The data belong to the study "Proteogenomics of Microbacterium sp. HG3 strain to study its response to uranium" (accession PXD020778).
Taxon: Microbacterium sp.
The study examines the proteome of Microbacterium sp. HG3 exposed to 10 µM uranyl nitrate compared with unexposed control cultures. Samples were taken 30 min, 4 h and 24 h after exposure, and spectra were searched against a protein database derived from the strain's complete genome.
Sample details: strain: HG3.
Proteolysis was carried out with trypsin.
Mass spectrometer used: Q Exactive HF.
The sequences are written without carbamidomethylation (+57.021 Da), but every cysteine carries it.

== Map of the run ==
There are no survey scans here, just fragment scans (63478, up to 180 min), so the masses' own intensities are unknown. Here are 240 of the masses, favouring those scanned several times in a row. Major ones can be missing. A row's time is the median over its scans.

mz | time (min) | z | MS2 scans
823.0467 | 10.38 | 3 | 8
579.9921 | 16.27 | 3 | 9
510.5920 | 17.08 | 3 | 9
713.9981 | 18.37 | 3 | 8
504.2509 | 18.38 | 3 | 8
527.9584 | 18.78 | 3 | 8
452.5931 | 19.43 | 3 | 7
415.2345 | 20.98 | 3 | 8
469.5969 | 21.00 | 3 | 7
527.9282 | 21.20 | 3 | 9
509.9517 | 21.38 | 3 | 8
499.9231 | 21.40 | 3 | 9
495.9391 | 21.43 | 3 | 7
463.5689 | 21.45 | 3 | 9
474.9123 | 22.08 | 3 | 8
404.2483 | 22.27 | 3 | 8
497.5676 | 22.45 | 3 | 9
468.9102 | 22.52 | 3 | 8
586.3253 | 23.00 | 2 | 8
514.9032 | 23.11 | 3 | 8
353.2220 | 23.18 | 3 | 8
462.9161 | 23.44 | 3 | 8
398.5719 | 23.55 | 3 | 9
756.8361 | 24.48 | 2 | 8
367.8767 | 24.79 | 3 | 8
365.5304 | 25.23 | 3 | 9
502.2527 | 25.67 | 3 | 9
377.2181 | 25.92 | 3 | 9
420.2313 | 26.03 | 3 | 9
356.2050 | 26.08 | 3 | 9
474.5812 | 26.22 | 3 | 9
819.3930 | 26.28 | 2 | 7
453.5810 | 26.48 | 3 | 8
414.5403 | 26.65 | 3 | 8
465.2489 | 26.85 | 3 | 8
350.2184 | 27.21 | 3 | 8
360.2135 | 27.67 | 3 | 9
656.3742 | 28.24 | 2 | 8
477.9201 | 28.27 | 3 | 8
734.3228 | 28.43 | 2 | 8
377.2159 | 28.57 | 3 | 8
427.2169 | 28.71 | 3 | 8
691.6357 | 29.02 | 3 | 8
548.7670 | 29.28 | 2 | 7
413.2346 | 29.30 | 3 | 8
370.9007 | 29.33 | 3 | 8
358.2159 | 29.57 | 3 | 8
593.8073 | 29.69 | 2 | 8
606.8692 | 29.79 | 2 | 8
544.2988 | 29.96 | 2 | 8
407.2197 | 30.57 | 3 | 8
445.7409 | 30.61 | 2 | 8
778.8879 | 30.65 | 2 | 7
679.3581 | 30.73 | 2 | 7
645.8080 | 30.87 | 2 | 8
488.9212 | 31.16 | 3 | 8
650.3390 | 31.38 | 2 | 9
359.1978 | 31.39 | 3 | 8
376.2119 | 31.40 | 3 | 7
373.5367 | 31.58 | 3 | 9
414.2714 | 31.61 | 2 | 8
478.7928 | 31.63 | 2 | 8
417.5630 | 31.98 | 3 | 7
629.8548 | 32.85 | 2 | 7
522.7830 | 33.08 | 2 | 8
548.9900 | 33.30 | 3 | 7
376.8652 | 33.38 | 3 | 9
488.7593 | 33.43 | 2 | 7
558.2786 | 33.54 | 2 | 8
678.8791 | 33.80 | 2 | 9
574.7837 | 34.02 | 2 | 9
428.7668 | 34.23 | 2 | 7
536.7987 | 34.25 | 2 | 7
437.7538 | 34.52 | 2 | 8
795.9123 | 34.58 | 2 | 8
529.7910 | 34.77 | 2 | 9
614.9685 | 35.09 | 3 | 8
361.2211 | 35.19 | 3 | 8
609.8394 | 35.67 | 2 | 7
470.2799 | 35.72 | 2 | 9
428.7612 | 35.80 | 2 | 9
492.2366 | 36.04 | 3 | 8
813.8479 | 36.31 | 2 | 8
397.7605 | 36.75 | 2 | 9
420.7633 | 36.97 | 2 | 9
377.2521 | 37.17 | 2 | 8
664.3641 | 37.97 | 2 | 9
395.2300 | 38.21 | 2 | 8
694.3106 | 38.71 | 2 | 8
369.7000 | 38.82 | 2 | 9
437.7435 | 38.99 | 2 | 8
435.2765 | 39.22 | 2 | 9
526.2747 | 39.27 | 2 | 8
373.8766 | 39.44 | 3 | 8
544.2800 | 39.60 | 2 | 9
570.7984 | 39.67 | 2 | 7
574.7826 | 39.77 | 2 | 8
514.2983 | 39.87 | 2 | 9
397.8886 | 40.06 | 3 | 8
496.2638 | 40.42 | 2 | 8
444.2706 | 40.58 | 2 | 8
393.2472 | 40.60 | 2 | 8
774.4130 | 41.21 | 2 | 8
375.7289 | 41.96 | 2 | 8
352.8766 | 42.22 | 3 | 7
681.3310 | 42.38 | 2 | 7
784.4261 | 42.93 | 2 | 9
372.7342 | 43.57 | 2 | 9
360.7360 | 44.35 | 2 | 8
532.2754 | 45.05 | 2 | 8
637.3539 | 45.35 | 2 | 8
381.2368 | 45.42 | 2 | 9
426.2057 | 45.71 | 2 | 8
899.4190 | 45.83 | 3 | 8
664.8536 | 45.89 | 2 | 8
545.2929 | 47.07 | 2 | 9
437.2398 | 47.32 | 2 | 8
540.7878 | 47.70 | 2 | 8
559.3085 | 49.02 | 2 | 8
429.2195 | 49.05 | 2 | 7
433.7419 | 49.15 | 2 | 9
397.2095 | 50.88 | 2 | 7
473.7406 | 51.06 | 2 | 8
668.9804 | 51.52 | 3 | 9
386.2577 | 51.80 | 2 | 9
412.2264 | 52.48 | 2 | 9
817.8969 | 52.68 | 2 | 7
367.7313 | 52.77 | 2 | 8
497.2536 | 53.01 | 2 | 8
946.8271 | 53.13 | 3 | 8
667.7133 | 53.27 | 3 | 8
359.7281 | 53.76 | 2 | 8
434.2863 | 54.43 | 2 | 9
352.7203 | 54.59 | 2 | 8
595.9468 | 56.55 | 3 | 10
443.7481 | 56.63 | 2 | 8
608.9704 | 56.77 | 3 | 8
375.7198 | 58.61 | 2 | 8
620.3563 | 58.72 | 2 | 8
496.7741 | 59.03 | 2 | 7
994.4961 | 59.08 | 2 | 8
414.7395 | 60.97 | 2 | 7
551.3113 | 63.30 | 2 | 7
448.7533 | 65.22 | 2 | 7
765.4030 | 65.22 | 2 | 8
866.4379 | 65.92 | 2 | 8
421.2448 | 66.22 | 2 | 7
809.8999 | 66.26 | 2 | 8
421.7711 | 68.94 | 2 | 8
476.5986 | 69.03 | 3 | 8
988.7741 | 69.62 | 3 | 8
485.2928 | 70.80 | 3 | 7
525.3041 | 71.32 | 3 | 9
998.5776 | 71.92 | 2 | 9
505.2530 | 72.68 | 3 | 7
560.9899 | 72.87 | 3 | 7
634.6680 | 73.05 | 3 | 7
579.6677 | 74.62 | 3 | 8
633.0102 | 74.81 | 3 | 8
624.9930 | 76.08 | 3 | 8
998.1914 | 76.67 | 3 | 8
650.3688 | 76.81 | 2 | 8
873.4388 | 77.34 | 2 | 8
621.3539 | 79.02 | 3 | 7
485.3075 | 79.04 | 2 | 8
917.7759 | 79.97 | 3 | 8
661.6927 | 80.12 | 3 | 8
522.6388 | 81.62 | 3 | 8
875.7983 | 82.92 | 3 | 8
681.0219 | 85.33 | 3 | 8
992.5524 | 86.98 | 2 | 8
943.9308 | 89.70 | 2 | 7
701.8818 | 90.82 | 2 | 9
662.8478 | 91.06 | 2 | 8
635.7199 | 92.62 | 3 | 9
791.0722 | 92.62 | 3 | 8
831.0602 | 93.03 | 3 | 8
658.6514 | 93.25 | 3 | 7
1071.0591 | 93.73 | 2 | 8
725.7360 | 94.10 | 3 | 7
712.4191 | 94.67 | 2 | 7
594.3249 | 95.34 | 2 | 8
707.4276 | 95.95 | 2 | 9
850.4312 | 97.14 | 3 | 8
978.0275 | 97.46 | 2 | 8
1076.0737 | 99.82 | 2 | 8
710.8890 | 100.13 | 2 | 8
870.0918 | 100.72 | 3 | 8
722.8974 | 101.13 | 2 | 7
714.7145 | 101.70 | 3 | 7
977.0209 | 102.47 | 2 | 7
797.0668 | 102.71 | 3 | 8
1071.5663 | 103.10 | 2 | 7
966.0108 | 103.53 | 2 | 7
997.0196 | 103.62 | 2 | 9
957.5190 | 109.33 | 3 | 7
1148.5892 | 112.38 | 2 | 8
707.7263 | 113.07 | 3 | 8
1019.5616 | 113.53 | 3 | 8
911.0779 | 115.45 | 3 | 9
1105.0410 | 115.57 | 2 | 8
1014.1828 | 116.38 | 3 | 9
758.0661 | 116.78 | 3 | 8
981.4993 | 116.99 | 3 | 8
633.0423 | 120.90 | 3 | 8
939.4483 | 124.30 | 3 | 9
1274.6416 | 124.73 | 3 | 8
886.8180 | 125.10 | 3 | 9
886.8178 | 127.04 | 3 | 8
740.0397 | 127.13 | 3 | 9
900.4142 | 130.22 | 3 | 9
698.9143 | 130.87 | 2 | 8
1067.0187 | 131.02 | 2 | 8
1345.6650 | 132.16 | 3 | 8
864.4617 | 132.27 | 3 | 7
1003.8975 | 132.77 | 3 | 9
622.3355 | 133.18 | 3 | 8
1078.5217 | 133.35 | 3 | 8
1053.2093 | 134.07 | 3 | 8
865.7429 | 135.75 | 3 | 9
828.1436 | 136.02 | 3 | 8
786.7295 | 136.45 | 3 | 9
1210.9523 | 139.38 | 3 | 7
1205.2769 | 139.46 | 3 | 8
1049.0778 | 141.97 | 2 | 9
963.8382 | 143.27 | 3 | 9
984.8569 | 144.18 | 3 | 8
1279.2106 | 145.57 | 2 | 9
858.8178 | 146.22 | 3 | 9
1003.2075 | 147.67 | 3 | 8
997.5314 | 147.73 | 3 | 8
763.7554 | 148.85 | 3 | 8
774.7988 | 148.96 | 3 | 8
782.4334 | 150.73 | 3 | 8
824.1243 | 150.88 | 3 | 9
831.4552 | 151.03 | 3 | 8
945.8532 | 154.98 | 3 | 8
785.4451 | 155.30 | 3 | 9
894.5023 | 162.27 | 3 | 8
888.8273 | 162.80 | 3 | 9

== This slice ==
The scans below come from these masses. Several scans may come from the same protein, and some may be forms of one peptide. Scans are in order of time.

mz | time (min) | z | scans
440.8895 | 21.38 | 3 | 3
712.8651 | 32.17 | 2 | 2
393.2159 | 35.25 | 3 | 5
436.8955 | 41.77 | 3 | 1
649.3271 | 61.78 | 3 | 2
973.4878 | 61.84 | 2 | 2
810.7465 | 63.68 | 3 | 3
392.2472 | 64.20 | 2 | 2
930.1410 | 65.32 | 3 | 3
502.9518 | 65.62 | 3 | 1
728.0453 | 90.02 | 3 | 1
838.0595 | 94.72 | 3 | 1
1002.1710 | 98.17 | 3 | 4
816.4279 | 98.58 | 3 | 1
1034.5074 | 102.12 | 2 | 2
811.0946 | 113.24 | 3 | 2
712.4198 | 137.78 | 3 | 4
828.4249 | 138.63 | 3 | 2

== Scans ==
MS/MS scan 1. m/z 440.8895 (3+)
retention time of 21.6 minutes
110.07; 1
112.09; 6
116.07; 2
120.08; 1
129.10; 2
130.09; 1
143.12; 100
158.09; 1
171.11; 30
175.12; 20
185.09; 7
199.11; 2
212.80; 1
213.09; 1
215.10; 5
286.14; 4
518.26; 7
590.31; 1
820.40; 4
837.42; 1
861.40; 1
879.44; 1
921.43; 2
Match: AVDPTTEEFRR
Estimated confidence: 90%
Competing matches: none
From: a variant or close relative of 3-dehydroquinate synthase (aroB, A0AAJ5VEB3, Microbacterium maritypicum)
Marked peaks:
imm R-NH3	112.09
imm F	120.08
a2	143.12
y1-NH3	158.09
b2	171.11
y1	175.12
int(DP-CO)	185.09
int(PT)	199.11
int(DP)	213.09
int(VD)	215.10
b3	286.14
y8²⁺	518.26
y4-NH3	590.31
y6-NH3	820.40
y6	837.42
y7-NH3	921.43

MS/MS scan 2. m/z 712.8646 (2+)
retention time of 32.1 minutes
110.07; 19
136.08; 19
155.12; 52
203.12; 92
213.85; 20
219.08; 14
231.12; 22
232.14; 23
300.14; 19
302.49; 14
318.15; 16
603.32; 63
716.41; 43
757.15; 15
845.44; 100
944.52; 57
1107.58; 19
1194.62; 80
Match: VMSYVEIGKGEGR
Estimated confidence: 99%
Competing matches: none
Marked peaks:
imm Y	136.08
a2	203.12
int(MS)	219.08
b2	231.12
y2	232.14
b3-H2O	300.14
b3	318.15
y6	603.32
y7	716.41
y8	845.44
y9	944.52
y10	1107.58
y11	1194.62

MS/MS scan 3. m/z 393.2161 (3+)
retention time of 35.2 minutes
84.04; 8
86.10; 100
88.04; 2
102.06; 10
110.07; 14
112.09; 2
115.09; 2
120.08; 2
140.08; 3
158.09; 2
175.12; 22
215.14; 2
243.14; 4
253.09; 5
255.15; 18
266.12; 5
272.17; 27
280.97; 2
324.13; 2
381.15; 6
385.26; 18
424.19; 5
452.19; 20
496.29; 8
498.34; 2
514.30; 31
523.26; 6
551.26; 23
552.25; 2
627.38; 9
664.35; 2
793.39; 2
Match: GAHDAVIEIPR
Estimated confidence: 99%
Competing matches: none
From: Inorganic diphosphatase (NMQ05_02830, A0ACD4B822, Microbacterium maritypicum)
Marked peaks:
imm E-H2O	84.04
imm L/I	86.10
imm D	88.04
imm E	102.06
imm H	110.07
imm R-NH3	112.09
y1-NH3	158.09
y1	175.12
int(IE-CO)	215.14
int(IE)	243.14
int(HD)	253.09
y2-NH3	255.15
b3	266.12
y2	272.17
int(AHD)	324.13
b4	381.15
y3	385.26
a5	424.19
b5	452.19
y4-H2O	496.29
y4	514.30
a6	523.26
b6	551.26
y5	627.38
b7	664.35
b8	793.39

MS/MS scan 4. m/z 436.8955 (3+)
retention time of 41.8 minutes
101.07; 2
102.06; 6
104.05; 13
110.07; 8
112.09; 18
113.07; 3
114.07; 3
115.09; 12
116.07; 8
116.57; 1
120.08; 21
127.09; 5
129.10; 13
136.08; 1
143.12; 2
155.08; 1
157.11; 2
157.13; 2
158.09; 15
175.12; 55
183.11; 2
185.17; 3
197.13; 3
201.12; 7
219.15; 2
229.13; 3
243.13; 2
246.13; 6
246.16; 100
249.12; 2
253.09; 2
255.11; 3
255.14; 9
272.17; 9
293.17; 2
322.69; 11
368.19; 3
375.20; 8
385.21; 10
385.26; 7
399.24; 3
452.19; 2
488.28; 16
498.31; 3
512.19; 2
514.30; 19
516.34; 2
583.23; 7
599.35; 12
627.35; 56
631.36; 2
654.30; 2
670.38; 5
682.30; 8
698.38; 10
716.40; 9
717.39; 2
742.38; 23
Against scan 3, this peptide measures about 131.04 Da heavier. Shared peaks include that scan's y1, y2, y3 and y4. Shifted by that mass: scan 3's b4 to 512.19 (b5 here), b5 to 583.23 (b6 here), b6 to 682.30 (b7 here).
Match: MGAHDAVIEIPR
Estimated confidence: 99%
Competing matches: none
From: Inorganic diphosphatase (NMQ05_02830, A0ACD4B822, Microbacterium maritypicum)
Marked peaks:
imm E	102.06
imm M	104.05
imm H	110.07
imm R-NH3	112.09
y1-H2O	157.11
y1-NH3	158.09
y1	175.12
y2-NH3	255.14
y2	272.17
y3	385.26
b5	512.19
y4	514.30
b6	583.23
a7	654.30
b7	682.30

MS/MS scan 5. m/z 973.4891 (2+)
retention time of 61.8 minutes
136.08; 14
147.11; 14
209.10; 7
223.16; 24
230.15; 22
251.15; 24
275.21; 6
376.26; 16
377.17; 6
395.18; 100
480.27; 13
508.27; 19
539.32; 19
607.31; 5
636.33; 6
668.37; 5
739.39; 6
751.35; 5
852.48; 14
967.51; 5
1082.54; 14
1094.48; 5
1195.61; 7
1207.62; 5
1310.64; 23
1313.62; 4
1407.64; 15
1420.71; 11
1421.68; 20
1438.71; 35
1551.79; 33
Match: WAHIQDIDDIAEYTKK
Estimated confidence: 99%
Competing matches: none
From: Inorganic diphosphatase (NMQ05_02830, A0ACD4B822, Microbacterium maritypicum)
Marked peaks:
imm Y	136.08
y1	147.11
int(AH)	209.10
int(HI-CO)	223.16
int(TK)	230.15
int(HI)	251.15
y2	275.21
y3	376.26
b3-H2O	377.17
b3	395.18
a4	480.27
b4	508.27
y4	539.32
b5	636.33
y5	668.37
y6	739.39
b6	751.35
y7	852.48
y8	967.51
y9	1082.54
b9	1094.48
y10	1195.61
y11	1310.64
b12	1407.64
y12-H2O	1420.71
y12-NH3	1421.68
y12	1438.71
y13	1551.79

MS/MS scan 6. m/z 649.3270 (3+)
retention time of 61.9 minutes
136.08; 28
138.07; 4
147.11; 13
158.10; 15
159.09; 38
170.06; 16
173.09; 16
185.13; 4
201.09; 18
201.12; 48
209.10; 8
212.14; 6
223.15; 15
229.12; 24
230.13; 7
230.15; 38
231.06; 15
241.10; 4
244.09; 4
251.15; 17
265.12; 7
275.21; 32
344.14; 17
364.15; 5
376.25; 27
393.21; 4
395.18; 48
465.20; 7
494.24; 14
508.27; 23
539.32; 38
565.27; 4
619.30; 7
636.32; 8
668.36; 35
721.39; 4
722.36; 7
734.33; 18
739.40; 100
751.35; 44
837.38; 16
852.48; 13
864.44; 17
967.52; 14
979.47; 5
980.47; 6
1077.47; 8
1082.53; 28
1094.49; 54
The same neutral mass as scan 5, at another charge and at about the same time. Shared peaks include that scan's y2, y3, y4, y5, y6, y7, y8 and y9.
Match: WAHIQDIDDIAEYTKK
Estimated confidence: 99%
Competing matches: none
From: Inorganic diphosphatase (NMQ05_02830, A0ACD4B822, Microbacterium maritypicum)
Marked peaks:
imm Y	136.08
y1	147.11
imm W	159.09
int(AE-CO)	173.09
int(IA)	185.13
int(AE)	201.09
int(DI-CO)	201.12
int(AH)	209.10
int(TK-H2O)	212.14
int(HI-CO)	223.15
int(DI)	229.12
a2	230.13
int(TK)	230.15
int(DD)	231.06
int(QD)	244.09
int(HI)	251.15
int(YT)	265.12
y2	275.21
int(DID)	344.14
y3	376.25
int(YTK)	393.21
b3	395.18
int(AEYT)	465.20
int(HIQD)	494.24
b4	508.27
y4	539.32
b5-NH3	619.30
b5	636.32
y5	668.36
y6-H2O	721.39
y6-NH3	722.36
b6-NH3	734.33
y6	739.40
b6	751.35
y7	852.48
b7	864.44
y8	967.52
b8	979.47
b8 iso1	980.47
b9-NH3	1077.47
y9	1082.53
b9	1094.49

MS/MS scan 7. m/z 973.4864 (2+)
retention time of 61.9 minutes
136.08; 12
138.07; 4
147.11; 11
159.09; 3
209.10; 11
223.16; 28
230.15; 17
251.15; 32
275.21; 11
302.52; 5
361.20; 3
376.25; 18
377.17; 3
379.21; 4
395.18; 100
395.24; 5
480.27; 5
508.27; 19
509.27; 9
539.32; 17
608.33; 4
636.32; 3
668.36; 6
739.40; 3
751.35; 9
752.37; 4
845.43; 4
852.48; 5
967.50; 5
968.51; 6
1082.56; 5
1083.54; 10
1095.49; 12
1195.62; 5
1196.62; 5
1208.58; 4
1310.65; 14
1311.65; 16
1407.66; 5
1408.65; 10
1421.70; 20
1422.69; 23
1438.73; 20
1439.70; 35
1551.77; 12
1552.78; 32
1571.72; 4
Same neutral mass as scan 6, at another charge and at about the same time. Shared peaks include scan 6's y1, y2, y3, y4, y5, y6, y7 and y8.
Match: WAHIQDIDDIAEYTKK
Estimated confidence: 99%
Competing matches: none
From: Inorganic diphosphatase (NMQ05_02830, A0ACD4B822, Microbacterium maritypicum)
Marked peaks:
imm Y	136.08
y1	147.11
imm W	159.09
int(AH)	209.10
int(HI-CO)	223.16
int(TK)	230.15
int(HI)	251.15
y2	275.21
y3	376.25
b3-H2O	377.17
int(HIQ)	379.21
b3	395.18
a4	480.27
b4	508.27
y4	539.32
a5	608.33
b5	636.32
y5	668.36
y6	739.40
b6	751.35
y7	852.48
y8	967.50
y8 iso1	968.51
y10	1195.62
y10 iso1	1196.62
y11	1310.65
y11 iso1	1311.65
b12	1407.66
y12-NH3	1421.70
y12-NH3 iso1	1422.69
y12	1438.73
y13	1551.77

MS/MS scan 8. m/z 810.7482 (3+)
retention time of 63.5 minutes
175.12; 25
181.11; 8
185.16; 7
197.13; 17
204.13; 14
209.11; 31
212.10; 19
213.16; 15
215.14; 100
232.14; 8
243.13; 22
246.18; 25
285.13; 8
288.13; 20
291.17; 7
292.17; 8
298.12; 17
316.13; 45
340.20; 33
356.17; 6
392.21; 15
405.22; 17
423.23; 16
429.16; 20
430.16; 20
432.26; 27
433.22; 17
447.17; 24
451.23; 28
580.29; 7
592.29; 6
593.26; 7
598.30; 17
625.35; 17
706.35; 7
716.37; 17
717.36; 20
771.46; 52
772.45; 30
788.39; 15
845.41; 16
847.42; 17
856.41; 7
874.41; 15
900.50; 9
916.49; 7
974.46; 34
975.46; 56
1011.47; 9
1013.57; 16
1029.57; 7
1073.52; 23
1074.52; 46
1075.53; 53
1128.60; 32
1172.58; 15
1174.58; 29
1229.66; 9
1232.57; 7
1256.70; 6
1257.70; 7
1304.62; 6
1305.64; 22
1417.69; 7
Match: EIAHFFEHYKDLEPNKWVK
Estimated confidence: 99%
Competing matches: none
From: Inorganic diphosphatase (NMQ05_02830, A0ACD4B822, Microbacterium maritypicum)
Marked peaks:
a2	215.14
b2	243.13
y2	246.18
int(PNK)	340.20
int(AHF)	356.17
a4	423.23
y3	432.26
b4-H2O	433.22
b4	451.23
b5-H2O	580.29
b5	598.30
int(PNKWV)	625.35
y6	771.46
b7-H2O	856.41
b7	874.41
y7	900.50
b8	1011.47
y8	1013.57
y9	1128.60
y10	1256.70
y10 iso1	1257.70
Probable co-eluting peptide: EWMVVEEGNAEAVR (2+), giving y1 175.12, b2 316.13, b3 447.17, y7 716.37, y8 845.41, y9 974.46, y10 1073.52

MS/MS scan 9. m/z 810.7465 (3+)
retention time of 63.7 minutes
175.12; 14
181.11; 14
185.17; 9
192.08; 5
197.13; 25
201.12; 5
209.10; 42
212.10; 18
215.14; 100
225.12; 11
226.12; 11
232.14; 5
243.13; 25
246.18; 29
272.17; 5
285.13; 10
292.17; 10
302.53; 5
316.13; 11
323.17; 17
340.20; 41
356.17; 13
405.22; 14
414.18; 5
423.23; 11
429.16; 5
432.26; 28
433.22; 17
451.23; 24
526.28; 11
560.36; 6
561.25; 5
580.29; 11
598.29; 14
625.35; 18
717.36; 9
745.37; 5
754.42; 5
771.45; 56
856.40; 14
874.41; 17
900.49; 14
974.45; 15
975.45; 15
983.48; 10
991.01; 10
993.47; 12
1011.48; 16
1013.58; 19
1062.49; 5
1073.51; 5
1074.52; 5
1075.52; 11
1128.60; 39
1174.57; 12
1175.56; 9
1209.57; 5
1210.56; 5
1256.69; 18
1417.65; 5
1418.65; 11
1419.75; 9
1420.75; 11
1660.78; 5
The same precursor as scan 8 and at about the same time. Shared peaks include that scan's b8, y2, y3, y6, y7, y8, y9 and y10.
Match: EIAHFFEHYKDLEPNKWVK
Estimated confidence: 99%
Competing matches: none
From: Inorganic diphosphatase (NMQ05_02830, A0ACD4B822, Microbacterium maritypicum)
Marked peaks:
int(AH-CO)	181.11
int(AH)	209.10
int(PN)	212.10
a2	215.14
b2-H2O	225.12
b4²⁺	226.12
b2	243.13
y2	246.18
y4-NH3²⁺	272.17
int(HF)	285.13
int(YK)	292.17
int(PNK)	340.20
int(AHF)	356.17
a4	423.23
y3	432.26
b4-H2O	433.22
b4	451.23
int(PNKW)	526.28
y4	560.36
int(HFFE)	561.25
b5-H2O	580.29
b5	598.29
int(PNKWV)	625.35
b6	745.37
y6-NH3	754.42
y6	771.45
b7-H2O	856.40
b7	874.41
y7	900.49
b8-H2O	993.47
b8	1011.48
y8	1013.58
y9	1128.60
y10	1256.69
b11	1417.65
y11	1419.75
y11 iso1	1420.75

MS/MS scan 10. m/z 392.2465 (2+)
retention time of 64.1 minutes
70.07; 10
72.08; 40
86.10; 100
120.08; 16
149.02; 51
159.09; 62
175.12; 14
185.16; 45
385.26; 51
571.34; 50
Match: LVPGNKR
Estimated confidence: 45%
Competing matches: none
From: Uncharacterized protein (MLI01_28500, A0A4Y4B7X2, Microbacterium maritypicum), if the peptide is right
Marked peaks:
imm P	70.07
imm V	72.08
imm L/I	86.10
y1	175.12
a2	185.16
y5	571.34

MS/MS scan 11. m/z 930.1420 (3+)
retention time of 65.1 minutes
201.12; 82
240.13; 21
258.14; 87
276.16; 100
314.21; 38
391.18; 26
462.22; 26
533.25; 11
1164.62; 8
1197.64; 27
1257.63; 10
Match: TVLVTSVERPDREEGTIEMLAADEK
Estimated confidence: 90%
Competing matches: none
Marked peaks:
b2	201.12
y2-H2O	258.14
y2	276.16
b3	314.21
y3	391.18
y4	462.22
y5	533.25
b11	1197.64

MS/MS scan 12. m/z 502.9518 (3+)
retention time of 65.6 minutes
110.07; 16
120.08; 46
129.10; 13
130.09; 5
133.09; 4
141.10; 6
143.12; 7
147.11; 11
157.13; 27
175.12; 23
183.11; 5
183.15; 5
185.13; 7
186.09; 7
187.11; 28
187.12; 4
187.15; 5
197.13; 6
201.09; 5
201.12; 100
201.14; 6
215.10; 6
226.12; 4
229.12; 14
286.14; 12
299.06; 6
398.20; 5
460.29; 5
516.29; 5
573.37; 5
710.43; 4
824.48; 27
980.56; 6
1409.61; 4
Match: DLGAGLGVGGHLTALR
Estimated confidence: 99%
Competing matches: none
Marked peaks:
imm H	110.07
int(AL-CO)	157.13
y1	175.12
int(AL)	185.13
int(GAG)	186.09
a2	201.12
b2	229.12
b3	286.14
y4	460.29
y5	573.37
y6	710.43
y8	824.48
y10	980.56

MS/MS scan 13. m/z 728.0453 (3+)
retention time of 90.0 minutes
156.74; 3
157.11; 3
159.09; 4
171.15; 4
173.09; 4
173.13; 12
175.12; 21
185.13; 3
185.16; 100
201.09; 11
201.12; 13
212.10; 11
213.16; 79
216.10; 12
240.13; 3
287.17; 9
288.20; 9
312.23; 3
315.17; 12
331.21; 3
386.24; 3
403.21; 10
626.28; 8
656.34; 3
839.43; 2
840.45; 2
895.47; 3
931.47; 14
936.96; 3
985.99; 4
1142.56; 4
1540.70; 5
Match: IVVTGGVPNIGEDWWRPMR
Estimated confidence: 90%
Competing matches: none
Marked peaks:
y1-H2O	157.11
imm W	159.09
int(VT-CO)	173.13
y1	175.12
a2	185.16
int(VT)	201.12
int(PN)	212.10
b2	213.16
int(TGG)	216.10
b3	312.23
int(VTGG)	315.17
y3	403.21
int(PNIGED)	626.28
y6	931.47

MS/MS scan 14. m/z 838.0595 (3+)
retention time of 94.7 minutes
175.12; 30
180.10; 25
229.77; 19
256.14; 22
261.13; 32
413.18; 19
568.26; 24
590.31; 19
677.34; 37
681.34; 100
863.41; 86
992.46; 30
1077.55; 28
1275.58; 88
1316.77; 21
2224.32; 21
Match: MLHDALPVAECPWEWSTQWR
Estimated confidence: 90%
Competing matches: none
Marked peaks:
y1	175.12
int(PWE)	413.18
b5	568.26
y4	590.31
y5	677.34
b6	681.34
y6	863.41
y7	992.46
b10	1077.55
y9	1275.58

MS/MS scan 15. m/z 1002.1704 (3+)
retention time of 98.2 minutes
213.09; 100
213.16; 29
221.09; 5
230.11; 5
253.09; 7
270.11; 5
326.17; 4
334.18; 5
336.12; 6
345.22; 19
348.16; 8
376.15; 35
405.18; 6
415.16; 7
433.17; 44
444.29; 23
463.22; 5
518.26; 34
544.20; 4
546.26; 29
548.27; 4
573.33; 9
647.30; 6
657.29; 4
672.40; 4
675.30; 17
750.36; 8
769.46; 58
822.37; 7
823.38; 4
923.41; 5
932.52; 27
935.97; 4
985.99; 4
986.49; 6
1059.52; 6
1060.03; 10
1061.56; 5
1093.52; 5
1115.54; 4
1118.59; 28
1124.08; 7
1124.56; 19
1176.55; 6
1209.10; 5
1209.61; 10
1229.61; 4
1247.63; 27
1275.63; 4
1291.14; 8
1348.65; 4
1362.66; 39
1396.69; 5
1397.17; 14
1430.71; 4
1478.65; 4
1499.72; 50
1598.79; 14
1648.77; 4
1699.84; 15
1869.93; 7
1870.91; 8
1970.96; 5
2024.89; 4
Match: IVPDYGIEFTGLTVHDEGEYPVEVGIR
Estimated confidence: 99%
Competing matches: none
Marked peaks:
int(PD)	213.09
b2	213.16
int(YG)	221.09
int(HD)	253.09
int(PVE)	326.17
int(YGI)	334.18
int(DYG)	336.12
y3	345.22
int(PDY)	376.15
int(PDYG)	433.17
y4	444.29
int(YGIE)	463.22
int(PDYGI)	546.26
y5	573.33
y6	672.40
int(PDYGIE)	675.30
y13²⁺	750.36
y7	769.46
y8	932.52
y18²⁺	985.99
y18²⁺ iso1	986.49
y19²⁺	1059.52
y9	1061.56
y20-NH3²⁺	1115.54
y10	1118.59
y22²⁺	1209.10
y22²⁺ iso1	1209.61
y11-H2O	1229.61
y11	1247.63
y12	1362.66
y25²⁺	1396.69
y13	1499.72
y14	1598.79
y15	1699.84
y17	1869.93
y18	1970.96

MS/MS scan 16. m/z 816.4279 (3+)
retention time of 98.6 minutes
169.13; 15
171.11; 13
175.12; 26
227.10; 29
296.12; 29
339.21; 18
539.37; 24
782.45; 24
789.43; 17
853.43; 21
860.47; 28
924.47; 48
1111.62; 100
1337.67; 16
Match: RALVVGADLTDPESVAAM[Oxidation]FEAIR
Estimated confidence: 90%
Competing matches: none
Marked peaks:
y1	175.12
int(PE)	227.10
b5	539.37
b8	782.45
b16-NH3²⁺	789.43
y7	853.43
y8-CH4SO	860.47
y8	924.47
b11	1111.62

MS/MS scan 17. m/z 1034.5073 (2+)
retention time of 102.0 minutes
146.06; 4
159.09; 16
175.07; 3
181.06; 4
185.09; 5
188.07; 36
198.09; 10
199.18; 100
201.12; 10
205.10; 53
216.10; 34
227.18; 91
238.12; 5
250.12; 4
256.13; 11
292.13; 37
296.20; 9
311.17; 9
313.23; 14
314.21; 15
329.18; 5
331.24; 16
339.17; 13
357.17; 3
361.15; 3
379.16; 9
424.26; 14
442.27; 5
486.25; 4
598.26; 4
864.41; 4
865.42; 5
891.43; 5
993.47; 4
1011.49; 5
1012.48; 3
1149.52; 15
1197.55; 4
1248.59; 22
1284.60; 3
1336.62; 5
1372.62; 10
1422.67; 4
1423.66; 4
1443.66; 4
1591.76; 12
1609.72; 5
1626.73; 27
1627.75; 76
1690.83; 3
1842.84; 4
Match: LLSQPSASSWFKEEVSSW
Estimated confidence: 99%
Competing matches: none
Marked peaks:
imm W	159.09
int(SS)	175.07
int(PS)	185.09
int(SQ-H2O)	198.09
a2	199.18
int(LS)	201.12
y1	205.10
int(SQ)	216.10
b2	227.18
int(PSA-H2O)	238.12
int(PSA)	256.13
y2	292.13
b3-H2O	296.20
int(LSQ-H2O)	311.17
b3	314.21
int(LSQ)	329.18
y3-H2O	361.15
y3	379.16
b4-H2O	424.26
b4	442.27
int(KEEV)	486.25
y7	864.41
y8-H2O	993.47
y8	1011.49
y9	1197.55
y10	1284.60
y14-NH3	1609.72
y14	1626.73

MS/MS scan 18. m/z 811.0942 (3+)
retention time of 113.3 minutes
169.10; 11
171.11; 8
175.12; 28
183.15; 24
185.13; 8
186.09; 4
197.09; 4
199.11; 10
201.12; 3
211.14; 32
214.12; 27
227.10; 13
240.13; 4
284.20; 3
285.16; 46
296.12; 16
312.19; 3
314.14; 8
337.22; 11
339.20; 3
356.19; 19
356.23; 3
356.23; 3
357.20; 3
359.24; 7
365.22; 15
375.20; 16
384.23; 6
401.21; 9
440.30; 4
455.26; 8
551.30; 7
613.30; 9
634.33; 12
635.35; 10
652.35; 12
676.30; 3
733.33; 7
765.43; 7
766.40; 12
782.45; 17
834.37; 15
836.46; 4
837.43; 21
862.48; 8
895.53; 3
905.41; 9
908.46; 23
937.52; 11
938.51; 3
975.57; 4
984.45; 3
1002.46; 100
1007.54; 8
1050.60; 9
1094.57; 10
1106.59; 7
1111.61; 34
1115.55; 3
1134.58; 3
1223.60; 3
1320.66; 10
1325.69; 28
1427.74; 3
Relative to scan 16, this peptide measures about 16.00 Da lighter. The peaks in common include scan 16's b8, b11 and y1. Shifted by that mass: scan 16's y7 to 837.43, y8 to 908.46.
Match: RALVVGADLTDPESVAAMFEAIR
Estimated confidence: 99%
Competing matches: none
Marked peaks:
y1	175.12
int(ALV)	284.20
int(TDP-H2O)	296.12
int(TDP)	314.14
y3	359.24
b4	440.30
y5	635.35
b8-NH3	765.43
y6	766.40
b8	782.45
y7	837.43
b9	895.53
y8	908.46
y9	1007.54
y10	1094.57
b11	1111.61
y11	1223.60
y12	1320.66

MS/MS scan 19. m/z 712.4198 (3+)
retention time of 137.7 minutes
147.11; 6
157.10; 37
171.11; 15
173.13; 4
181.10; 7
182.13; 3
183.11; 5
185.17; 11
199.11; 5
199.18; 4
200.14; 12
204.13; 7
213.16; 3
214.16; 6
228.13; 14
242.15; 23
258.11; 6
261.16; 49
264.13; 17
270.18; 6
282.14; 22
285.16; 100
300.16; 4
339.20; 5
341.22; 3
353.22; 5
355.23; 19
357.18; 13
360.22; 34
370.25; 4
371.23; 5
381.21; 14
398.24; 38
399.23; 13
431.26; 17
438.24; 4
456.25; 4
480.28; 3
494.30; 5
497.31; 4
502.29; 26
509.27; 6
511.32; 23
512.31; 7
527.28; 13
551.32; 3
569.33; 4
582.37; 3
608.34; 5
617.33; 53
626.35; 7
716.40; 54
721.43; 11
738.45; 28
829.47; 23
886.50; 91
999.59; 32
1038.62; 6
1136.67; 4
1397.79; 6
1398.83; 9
Match: GVQLIQVPTTVLGLVDAAVGGK
Estimated confidence: 99%
Competing matches: none
From: 3-dehydroquinate synthase (aroB, A0AAJ5VEB3, Microbacterium maritypicum)
Marked peaks:
y1	147.11
b2	157.10
int(LG)	171.11
int(PT-H2O)	181.10
int(VL-CO)	185.17
int(PT)	199.11
int(VQ-CO)	200.14
y2	204.13
int(VL)	213.16
int(QL-CO)	214.16
int(VQ)	228.13
int(QL)	242.15
int(DAA)	258.11
y3	261.16
int(VLG)	270.18
int(PTT-H2O)	282.14
b3	285.16
int(PTT)	300.16
int(VQL)	341.22
int(QLI)	355.23
int(VDAA)	357.18
y4	360.22
a4	370.25
int(TVLG)	371.23
b4-NH3	381.21
b4	398.24
y5	431.26
b5-NH3	494.30
y6	502.29
b5	511.32
int(PTTVLG)	569.33
y7	617.33
y8	716.40
b7-NH3	721.43
b7	738.45
y9	829.47
y10	886.50
y11	999.59
b11	1136.67
y15	1397.79

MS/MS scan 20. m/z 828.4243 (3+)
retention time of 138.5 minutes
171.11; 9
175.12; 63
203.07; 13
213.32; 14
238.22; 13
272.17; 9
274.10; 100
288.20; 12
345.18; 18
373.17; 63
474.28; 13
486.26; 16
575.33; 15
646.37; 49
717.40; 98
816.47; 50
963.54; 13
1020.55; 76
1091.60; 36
Match: SDAVIGYGGGSVTDLAGFVAATWLR
Estimated confidence: 99%
Competing matches: none
From: 3-dehydroquinate synthase (aroB, A0AAJ5VEB3, Microbacterium maritypicum)
Marked peaks:
int(AV)	171.11
y1	175.12
b2	203.07
b3	274.10
y2	288.20
a4	345.18
b4	373.17
y3	474.28
b5	486.26
y4	575.33
y5	646.37
y6	717.40
y7	816.47
y8	963.54
y9	1020.55
y10	1091.60

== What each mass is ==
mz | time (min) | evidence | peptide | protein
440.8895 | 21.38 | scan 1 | AVDPTTEEFRR | a variant or close relative of aroB
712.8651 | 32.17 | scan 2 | VMSYVEIGKGEGR | -
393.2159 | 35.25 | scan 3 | GAHDAVIEIPR | Inorganic diphosphatase (A0ACD4B822)
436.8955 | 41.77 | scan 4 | MGAHDAVIEIPR | Inorganic diphosphatase (A0ACD4B822)
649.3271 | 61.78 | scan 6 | WAHIQDIDDIAEYTKK | Inorganic diphosphatase (A0ACD4B822)
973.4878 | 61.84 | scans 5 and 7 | WAHIQDIDDIAEYTKK | Inorganic diphosphatase (A0ACD4B822)
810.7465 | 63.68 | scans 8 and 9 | EIAHFFEHYKDLEPNKWVK | Inorganic diphosphatase (A0ACD4B822)
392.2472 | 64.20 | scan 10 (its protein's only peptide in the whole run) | LVPGNKR (only a guess) | Uncharacterized protein (A0A4Y4B7X2), if the peptide is right (rests on one peptide)
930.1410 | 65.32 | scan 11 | TVLVTSVERPDREEGTIEMLAADEK | -
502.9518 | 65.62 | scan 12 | DLGAGLGVGGHLTALR | -
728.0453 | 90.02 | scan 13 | IVVTGGVPNIGEDWWRPMR | -
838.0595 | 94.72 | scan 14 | MLHDALPVAECPWEWSTQWR | -
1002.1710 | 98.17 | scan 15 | IVPDYGIEFTGLTVHDEGEYPVEVGIR | -
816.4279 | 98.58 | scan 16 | RALVVGADLTDPESVAAM[Oxidation]FEAIR | -
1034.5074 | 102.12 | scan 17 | LLSQPSASSWFKEEVSSW | -
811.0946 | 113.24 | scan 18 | RALVVGADLTDPESVAAMFEAIR | -
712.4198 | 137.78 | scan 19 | GVQLIQVPTTVLGLVDAAVGGK | aroB
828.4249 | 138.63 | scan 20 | SDAVIGYGGGSVTDLAGFVAATWLR | aroB

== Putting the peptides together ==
- Scans 1, 19 and 20: 3 peptides of 3-dehydroquinate synthase (aroB, A0AAJ5VEB3, Microbacterium maritypicum) or of its close relatives.
- Scans 3, 4, 5, 6, 7, 8 and 9: 4 peptides of Inorganic diphosphatase (NMQ05_02830, A0ACD4B822, Microbacterium maritypicum). These scans cover residues 1-12 and 103-137 of its 163 residues.